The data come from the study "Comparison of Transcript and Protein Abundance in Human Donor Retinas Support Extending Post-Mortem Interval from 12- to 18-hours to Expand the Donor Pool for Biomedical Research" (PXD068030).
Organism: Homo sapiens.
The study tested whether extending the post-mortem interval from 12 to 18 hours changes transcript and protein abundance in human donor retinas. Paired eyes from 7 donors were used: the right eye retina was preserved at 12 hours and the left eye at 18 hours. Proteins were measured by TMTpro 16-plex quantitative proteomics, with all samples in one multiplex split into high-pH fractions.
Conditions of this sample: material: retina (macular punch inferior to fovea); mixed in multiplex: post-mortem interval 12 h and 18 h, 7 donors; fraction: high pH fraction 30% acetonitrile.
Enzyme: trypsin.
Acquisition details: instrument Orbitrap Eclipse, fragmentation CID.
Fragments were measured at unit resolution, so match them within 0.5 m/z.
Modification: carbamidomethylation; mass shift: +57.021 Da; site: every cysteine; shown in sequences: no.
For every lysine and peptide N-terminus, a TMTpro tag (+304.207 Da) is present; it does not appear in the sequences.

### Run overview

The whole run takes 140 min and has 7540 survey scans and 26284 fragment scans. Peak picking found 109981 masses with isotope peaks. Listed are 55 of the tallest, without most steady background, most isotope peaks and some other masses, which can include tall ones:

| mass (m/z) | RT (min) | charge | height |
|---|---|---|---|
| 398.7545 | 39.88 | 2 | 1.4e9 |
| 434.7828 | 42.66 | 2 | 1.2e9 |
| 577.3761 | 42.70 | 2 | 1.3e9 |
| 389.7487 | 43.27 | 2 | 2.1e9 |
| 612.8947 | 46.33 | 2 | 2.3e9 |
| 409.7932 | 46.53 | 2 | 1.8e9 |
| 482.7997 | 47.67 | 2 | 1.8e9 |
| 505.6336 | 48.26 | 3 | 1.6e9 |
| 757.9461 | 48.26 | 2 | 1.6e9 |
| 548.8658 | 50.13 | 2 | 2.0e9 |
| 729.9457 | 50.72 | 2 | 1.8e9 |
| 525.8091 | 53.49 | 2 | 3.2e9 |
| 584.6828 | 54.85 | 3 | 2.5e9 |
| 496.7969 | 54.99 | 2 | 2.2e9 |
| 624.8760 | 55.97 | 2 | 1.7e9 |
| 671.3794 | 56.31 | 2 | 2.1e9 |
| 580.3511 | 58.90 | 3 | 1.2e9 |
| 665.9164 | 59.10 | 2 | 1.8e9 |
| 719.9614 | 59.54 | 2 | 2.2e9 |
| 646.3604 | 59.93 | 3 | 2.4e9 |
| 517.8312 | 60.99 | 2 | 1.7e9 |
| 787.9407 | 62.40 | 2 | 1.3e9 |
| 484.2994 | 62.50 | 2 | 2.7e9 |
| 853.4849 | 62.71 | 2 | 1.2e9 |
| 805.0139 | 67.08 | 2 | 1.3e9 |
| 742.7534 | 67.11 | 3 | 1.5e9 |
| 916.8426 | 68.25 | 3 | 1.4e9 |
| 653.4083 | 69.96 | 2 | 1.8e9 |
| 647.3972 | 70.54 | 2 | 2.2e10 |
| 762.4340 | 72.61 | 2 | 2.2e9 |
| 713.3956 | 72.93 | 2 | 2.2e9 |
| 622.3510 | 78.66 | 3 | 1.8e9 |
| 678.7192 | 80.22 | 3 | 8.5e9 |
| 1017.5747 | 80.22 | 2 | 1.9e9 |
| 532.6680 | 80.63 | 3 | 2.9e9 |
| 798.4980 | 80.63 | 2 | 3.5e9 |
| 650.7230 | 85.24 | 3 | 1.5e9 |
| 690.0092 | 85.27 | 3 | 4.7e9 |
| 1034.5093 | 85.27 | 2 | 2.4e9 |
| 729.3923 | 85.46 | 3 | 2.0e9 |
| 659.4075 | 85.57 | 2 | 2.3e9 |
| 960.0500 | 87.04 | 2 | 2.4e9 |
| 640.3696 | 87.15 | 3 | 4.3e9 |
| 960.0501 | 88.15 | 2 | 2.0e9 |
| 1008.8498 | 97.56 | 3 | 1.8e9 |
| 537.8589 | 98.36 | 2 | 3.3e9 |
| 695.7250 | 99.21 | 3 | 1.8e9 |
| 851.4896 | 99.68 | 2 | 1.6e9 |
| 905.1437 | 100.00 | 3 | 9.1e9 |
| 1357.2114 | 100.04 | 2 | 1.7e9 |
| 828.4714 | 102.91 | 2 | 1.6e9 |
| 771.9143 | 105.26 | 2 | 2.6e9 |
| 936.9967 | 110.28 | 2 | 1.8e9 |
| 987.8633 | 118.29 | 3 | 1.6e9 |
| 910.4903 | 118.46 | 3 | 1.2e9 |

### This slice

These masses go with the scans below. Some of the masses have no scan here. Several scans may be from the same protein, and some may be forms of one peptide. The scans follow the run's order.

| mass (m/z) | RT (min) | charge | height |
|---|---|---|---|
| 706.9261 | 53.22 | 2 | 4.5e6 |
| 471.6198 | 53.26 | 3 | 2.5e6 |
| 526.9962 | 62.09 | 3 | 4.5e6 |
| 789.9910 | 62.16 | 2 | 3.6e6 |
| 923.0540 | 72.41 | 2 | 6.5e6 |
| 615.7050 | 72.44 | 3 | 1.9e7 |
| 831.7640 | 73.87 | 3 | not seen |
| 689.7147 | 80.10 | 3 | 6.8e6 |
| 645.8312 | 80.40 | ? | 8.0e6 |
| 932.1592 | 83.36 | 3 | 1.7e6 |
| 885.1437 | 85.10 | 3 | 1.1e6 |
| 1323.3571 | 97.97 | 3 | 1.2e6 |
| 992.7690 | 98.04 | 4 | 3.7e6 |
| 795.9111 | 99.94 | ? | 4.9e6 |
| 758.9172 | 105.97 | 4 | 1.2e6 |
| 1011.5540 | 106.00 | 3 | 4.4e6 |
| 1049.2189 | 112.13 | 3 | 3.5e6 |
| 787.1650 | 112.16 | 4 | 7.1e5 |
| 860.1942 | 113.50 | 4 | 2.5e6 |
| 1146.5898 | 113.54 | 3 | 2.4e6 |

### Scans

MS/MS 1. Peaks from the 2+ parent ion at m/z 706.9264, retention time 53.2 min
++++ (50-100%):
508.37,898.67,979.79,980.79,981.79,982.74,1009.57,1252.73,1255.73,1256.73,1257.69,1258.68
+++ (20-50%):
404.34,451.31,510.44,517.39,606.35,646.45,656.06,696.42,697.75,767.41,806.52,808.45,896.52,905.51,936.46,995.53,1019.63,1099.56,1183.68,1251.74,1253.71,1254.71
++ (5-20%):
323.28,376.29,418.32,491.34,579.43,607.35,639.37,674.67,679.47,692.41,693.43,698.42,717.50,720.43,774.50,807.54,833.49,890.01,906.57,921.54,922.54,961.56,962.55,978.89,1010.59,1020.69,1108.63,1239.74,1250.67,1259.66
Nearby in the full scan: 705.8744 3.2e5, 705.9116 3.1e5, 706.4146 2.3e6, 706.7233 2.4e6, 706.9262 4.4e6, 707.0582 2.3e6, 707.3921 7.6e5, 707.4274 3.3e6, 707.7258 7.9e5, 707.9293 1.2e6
Peak labels:
y1	451.31
y2	508.37
y3	639.37
y4	696.42
y5	767.41
y6	896.52
y7	1009.57
b1	404.34
b2	517.39
b3	646.45
b4	717.50
b5	774.50
b6	905.51
b7	962.55
y2-NH3	491.34
a1	376.29
parent-H2O++	697.75
b6 iso1	906.57
y7 iso1	1010.59
Top hit: VLEAGMGK, 95%

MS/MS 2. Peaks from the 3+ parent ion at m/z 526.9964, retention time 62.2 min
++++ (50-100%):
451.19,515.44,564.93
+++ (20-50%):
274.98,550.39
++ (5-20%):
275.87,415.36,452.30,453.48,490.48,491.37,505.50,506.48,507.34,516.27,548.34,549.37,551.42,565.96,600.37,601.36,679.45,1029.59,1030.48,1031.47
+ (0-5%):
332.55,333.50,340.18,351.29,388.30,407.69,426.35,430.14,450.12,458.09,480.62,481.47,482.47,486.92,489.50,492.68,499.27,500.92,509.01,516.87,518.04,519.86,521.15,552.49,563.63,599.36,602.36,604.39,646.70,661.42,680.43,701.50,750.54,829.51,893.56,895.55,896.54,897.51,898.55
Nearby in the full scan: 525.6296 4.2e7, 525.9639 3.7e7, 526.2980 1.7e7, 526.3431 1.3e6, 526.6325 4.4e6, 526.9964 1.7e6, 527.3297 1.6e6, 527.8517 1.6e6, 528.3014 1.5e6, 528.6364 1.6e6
Peak labels:
y2	550.39
y3	679.45
y4	750.54
y6++	489.50
b5	829.51
b5++	415.36
b7	1029.59
b7++	515.44
b8++	564.93
y3-H2O	661.42
b7-H2O++	506.48
y1 or b6++	451.19
y2 iso1	551.42
y3 iso1	680.43
Top hit: SIPNLAEVK, 99%

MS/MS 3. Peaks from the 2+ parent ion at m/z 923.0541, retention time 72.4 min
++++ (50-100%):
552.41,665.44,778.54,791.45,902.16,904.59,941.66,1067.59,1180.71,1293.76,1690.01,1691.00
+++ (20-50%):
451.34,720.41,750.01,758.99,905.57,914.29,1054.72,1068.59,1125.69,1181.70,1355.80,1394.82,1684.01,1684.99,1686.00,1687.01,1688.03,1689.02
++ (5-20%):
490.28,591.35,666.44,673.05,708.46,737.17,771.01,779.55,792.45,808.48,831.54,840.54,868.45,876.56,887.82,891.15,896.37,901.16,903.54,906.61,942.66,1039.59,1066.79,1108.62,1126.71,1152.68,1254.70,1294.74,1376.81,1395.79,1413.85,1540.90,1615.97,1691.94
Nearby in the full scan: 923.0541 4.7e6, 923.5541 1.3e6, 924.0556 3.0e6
Peak labels:
y1	451.34
y2	552.41
y3	665.44
y4	778.54
y5	941.66
y6	1054.72
y7	1125.69
y8	1254.70
y9	1355.80
b2	490.28
b3	591.35
b4	720.41
b5	791.45
b6	904.59
b7	1067.59
b8	1180.71
b9	1293.76
b10	1394.82
y7-NH3	1108.62
b10-H2O	1376.81
a6	876.56
a7	1039.59
a8	1152.68
parent-H2O++	914.29
y3 iso1	666.44
y4 iso1	779.55
b5 iso1	792.45
b6 iso1	905.57
y5 iso1	942.66
b7 iso1	1068.59
y7 iso1	1126.71
b8 iso1	1181.70
b9 iso1	1294.74
b10 iso1	1395.79
Top hit: GQTEALYILTK, 99%

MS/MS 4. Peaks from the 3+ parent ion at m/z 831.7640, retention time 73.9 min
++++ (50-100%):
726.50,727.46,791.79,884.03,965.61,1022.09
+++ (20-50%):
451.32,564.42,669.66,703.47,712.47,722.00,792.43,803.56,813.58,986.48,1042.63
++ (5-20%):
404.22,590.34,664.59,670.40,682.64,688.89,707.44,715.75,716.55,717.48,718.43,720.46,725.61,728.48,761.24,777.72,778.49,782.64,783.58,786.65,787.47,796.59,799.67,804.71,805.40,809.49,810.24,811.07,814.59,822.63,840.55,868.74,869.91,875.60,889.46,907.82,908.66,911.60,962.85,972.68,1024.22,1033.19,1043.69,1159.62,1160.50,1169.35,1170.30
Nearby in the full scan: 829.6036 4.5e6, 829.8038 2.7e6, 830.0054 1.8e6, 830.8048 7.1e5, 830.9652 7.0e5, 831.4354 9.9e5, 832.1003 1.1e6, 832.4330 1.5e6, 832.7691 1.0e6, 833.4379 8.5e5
Peak labels:
y1	451.32
y2	564.42
y3	727.46
y4	840.55
y5	911.60
y6	1042.63
b4	809.49
b9++	726.50
b10++	791.79
b12++	884.03
b13++	965.61
b14++	1022.09
y4-H2O	822.63
b9-H2O++	717.48
y3 iso1	728.48
y6 iso1	1043.69
Top hit: TECNHYN(+0.98)NIMALYLK, 40% / TECN(+0.98)HYNNIMALYLK, 30% / TECNHYNN(+0.98)IMALYLK, 25%

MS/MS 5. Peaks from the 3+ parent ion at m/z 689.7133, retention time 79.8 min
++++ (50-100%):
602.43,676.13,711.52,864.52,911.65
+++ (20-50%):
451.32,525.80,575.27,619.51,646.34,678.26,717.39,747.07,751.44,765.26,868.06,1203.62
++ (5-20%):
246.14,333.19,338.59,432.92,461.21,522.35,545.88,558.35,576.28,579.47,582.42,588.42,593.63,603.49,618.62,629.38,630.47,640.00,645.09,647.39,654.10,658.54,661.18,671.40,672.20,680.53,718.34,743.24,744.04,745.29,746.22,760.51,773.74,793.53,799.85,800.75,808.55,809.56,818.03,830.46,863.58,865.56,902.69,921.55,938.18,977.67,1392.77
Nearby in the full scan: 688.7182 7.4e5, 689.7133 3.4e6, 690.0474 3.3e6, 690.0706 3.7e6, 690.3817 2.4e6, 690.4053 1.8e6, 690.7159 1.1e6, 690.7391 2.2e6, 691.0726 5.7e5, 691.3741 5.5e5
Peak labels:
y2	246.14
y3	333.19
y4	461.21
y5	575.27
y6	646.34
y7	717.39
y8	830.46
y9	977.67
y11	1203.62
y11++	602.43
b3	588.42
b4	751.44
b5	864.52
b5++	432.92
b8++	619.51
b9++	676.13
b10++	711.52
b11++	747.07
b13++	868.06
b14++	911.65
y5-NH3	558.35
y6-NH3	629.38
b14-H2O++	902.69
b15-H2O++	938.18
y5 iso1	576.28
y6 iso1	647.39
y7 iso1	718.34
b5 iso1	865.56
Top hit: PSVYIPEFIAANQSAR, 99%

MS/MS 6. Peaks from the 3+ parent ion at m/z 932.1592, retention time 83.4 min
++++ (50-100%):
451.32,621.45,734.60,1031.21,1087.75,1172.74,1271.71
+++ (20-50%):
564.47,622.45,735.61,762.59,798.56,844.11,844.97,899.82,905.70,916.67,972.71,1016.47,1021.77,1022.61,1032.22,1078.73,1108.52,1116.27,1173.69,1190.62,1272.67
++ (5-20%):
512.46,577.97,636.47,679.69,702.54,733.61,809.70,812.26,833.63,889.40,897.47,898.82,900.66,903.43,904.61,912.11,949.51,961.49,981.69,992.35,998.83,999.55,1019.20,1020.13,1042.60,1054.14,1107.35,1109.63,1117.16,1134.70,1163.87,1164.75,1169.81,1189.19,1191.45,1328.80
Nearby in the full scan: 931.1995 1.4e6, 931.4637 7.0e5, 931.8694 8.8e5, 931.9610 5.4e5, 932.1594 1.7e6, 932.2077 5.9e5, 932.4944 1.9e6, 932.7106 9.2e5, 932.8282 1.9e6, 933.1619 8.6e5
Peak labels:
y1	451.32
y2	564.47
y3	621.45
y4	734.60
y5	833.63
y11++	733.61
y20++	1189.19
b7	1042.60
b13++	844.11
b16++	981.69
b17++	1031.21
b18++	1087.75
b19++	1116.27
b20++	1172.74
b18-H2O++	1078.73
y3 iso1	622.45
y4 iso1	735.61
Top hit: LTGSYN(+0.98)TMVGNNEGSMVLGLK, 60% / LTGSYNTMVGNN(+0.98)EGSMVLGLK, 10% / LTGSYNTMVGN(+0.98)NEGSMVLGLK, 10% / another sequence or form, 20%

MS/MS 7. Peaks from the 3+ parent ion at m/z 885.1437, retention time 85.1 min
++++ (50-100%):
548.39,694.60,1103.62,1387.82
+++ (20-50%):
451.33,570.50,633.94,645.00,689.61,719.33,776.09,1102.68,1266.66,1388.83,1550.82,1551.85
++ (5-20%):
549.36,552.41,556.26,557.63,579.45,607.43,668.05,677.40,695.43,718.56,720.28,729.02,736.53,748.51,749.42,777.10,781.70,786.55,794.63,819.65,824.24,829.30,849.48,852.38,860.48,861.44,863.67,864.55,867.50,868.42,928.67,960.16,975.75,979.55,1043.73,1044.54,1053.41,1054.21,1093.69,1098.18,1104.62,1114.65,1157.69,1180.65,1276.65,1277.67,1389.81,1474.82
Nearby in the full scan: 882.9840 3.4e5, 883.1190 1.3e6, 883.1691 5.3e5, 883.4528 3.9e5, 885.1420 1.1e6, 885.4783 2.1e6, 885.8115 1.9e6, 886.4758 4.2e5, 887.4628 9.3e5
Peak labels:
y1	451.33
y2	548.39
y3	677.40
y4	748.51
y7	1103.62
y8	1266.66
y8++	633.94
y13++	863.67
b5	928.67
b8	1157.69
b9++	645.00
b10	1387.82
b10++	694.60
b11	1550.82
b11++	776.09
y5-NH3	860.48
b15-H2O++	979.55
b16-H2O++	1044.54
y2 iso1	549.36
y5-NH3 iso1	861.44
y7 iso1	1104.62
b10 iso1	1388.83
b11 iso1	1551.85
Top hit: TYFIVGTAMVYPEEAEPK, 99%

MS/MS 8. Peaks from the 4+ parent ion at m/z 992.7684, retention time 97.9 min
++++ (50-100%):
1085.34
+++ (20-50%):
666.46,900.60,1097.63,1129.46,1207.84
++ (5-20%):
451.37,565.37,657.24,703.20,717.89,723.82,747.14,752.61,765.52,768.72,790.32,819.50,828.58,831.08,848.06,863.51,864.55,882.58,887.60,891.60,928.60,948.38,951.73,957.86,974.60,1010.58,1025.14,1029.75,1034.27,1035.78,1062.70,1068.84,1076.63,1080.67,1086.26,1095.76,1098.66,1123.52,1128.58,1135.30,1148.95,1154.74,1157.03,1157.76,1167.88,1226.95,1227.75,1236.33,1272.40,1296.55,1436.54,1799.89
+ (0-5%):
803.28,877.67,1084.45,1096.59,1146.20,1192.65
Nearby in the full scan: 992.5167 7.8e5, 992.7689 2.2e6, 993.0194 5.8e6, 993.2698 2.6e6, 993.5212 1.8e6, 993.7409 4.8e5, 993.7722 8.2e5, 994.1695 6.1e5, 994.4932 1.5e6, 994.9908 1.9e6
Peak labels:
y1	451.37
y2	565.37
y3	666.46
y4	765.52
y5	864.55
y11++	831.08
y12++	887.60
y13++	951.73
y16++	1085.34
y17++	1128.58
y18++	1157.03
y19++	1207.84
y20++	1272.40
y24++	1436.54
b5	863.51
b6	1010.58
b7	1097.63
b13++	828.58
b15	1799.89
b15++	900.60
b18++	1034.27
b20++	1154.74
b21++	1236.33
b7-NH3	1080.67
b15-H2O++	891.60
b18-H2O++	1025.14
b7 iso1	1098.66
Top hit: LQSTEFSPSGSETGSPGLQIYPYEMLVVTNK, 99%

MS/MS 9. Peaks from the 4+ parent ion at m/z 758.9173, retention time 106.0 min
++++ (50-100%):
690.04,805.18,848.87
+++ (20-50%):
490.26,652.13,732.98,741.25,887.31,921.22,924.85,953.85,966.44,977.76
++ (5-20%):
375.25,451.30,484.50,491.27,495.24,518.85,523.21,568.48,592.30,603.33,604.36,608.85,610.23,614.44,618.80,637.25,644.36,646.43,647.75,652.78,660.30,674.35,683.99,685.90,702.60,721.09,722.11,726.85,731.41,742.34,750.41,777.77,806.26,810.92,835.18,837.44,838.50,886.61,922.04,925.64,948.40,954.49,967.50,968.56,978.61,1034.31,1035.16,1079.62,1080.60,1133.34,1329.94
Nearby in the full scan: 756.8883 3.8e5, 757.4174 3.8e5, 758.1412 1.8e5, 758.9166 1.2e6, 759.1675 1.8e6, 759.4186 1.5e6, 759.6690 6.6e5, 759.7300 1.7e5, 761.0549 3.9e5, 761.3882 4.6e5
Peak labels:
y3	375.25
y4	490.26
y5	603.33
y6	750.41
y7	837.44
y8	966.44
y9	1079.62
b3++	484.50
b5++	568.48
b6++	618.80
b8++	721.09
b9++	777.77
b10++	835.18
b12++	921.22
b13++	977.76
b14++	1034.31
b19++	1329.94
y8-H2O	948.40
y13-H2O++	731.41
y4 iso1	491.27
y5 iso1	604.36
y9 iso1	1080.60
Top hit: KTEPATGFIDGDLIESFLDISR, 99%

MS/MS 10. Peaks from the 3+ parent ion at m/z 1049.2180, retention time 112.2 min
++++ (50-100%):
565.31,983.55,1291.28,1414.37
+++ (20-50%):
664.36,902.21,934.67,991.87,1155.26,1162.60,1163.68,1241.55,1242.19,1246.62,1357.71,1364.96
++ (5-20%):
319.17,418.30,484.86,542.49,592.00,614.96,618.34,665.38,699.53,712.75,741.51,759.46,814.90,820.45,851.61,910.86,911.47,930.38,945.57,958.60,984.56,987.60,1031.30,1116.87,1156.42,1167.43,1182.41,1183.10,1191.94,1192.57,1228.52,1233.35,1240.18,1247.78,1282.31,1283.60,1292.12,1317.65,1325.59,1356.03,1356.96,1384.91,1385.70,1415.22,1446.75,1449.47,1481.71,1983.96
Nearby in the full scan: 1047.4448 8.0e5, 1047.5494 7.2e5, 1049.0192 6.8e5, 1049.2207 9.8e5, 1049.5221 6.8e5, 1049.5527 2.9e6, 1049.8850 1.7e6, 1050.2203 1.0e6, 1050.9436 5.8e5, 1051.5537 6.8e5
Peak labels:
y3	319.17
y4	418.30
y5	565.31
y6	664.36
y8	820.45
y9	934.67
y11	1162.60
y12	1325.59
b4	759.46
b6	945.57
b9	1246.62
b10	1317.65
b11	1446.75
b14++	910.86
b15	1983.96
b19++	1191.94
b20++	1241.55
b21++	1291.28
b22++	1364.96
b23++	1414.37
b4-H2O	741.51
b13-H2O++	851.61
b14-H2O++	902.21
b15-H2O++	983.55
b19-H2O++	1183.10
b21-H2O++	1282.31
a3	618.34
y6 iso1	665.38
b9 iso1	1247.78
Top hit: VELLGETSIAECLTYLDNGVVFVGSR, 99%

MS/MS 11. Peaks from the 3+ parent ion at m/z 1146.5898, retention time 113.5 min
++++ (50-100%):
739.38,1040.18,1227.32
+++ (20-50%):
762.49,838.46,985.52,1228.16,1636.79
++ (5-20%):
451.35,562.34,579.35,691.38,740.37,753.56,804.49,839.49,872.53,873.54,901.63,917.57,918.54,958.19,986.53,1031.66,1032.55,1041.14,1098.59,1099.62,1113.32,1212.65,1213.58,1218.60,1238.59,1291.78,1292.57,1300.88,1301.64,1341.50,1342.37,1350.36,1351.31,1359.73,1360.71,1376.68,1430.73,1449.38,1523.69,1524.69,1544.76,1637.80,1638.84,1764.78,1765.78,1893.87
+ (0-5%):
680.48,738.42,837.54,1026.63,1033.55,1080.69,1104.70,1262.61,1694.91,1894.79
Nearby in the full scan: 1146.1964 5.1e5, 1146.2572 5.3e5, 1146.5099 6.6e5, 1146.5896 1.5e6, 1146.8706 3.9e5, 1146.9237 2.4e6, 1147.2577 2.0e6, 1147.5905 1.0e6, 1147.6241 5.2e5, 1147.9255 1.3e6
Peak labels:
y1	451.35
y2	579.35
y3	739.38
y4	838.46
y5	985.52
y6	1098.59
y7	1212.65
y8	1359.73
y8++	680.48
y9	1430.73
y10	1544.76
y11++	837.54
y13++	901.63
y14++	958.19
y15++	1031.66
b4	691.38
b5	804.49
b6	917.57
b9	1262.61
b10	1376.68
b11++	762.49
b12	1636.79
b14	1764.78
b15	1893.87
b17++	1040.18
b20++	1227.32
b21++	1300.88
b22++	1350.36
y6-H2O	1080.69
b18-H2O++	1104.70
b21-H2O++	1291.78
b20-H2O++ or b20-NH3++	1218.60
b11 or y24++	1523.69
y3 iso1	740.37
y4 iso1	839.49
b6 iso1	918.54
y5 iso1	986.53
y6 iso1	1099.62
y7 iso1	1213.58
y8 iso1	1360.71
b12 iso1	1637.80
b14 iso1	1765.78
b15 iso1	1894.79
Top hit: SAVEILDDDNFLGAENAFNLFVCQK, 99%

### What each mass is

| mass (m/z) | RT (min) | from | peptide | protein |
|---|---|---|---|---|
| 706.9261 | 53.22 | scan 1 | VLEAGMGK | HDAC6 |
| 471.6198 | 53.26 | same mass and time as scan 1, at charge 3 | VLEAGMGK | HDAC6 |
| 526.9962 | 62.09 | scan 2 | SIPNLAEVK | HDAC6 |
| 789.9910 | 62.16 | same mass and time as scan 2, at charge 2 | SIPNLAEVK | HDAC6 |
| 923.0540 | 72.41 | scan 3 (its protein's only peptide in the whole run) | GQTEALYILTK | BBS5 (rests on one peptide) |
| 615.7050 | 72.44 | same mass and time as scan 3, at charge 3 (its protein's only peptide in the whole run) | GQTEALYILTK | BBS5 (rests on one peptide) |
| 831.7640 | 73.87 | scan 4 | TECNHYN(+0.98)NIMALYLK (site uncertain) | DDB1 |
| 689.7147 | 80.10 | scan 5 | PSVYIPEFIAANQSAR | ISYNA1 |
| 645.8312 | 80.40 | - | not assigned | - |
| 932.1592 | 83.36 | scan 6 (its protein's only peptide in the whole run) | LTGSYN(+0.98)TMVGNNEGSMVLGLK (site uncertain) | SAMM50 (rests on one peptide) |
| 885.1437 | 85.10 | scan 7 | TYFIVGTAMVYPEEAEPK | DDB1 |
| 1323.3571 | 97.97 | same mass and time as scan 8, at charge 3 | LQSTEFSPSGSETGSPGLQIYPYEMLVVTNK | DMTN |
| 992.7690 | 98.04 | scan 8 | LQSTEFSPSGSETGSPGLQIYPYEMLVVTNK | DMTN |
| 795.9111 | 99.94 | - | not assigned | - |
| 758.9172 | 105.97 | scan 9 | KTEPATGFIDGDLIESFLDISR | DDB1 |
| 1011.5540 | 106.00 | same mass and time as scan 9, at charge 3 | KTEPATGFIDGDLIESFLDISR | DDB1 |
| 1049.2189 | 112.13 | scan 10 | VELLGETSIAECLTYLDNGVVFVGSR | DDB1 |
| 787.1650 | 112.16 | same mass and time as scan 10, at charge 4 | VELLGETSIAECLTYLDNGVVFVGSR | DDB1 |
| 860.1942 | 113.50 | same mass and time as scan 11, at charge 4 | SAVEILDDDNFLGAENAFNLFVCQK | DDB1 |
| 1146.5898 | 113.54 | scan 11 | SAVEILDDDNFLGAENAFNLFVCQK | DDB1 |

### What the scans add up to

- Scans 1 and 2: 2 peptides of Protein deacetylase HDAC6 (HDAC6, Q9UBN7). These scans cover residues 43-51 and 874-881 of its 1215 residues.
- Scans 4, 7, 9, 10 and 11: 5 peptides of DNA damage-binding protein 1 (DDB1, Q16531). These scans cover residues 302-327, 827-844, 901-915, 955-979 and 1081-1102 of its 1140 residues.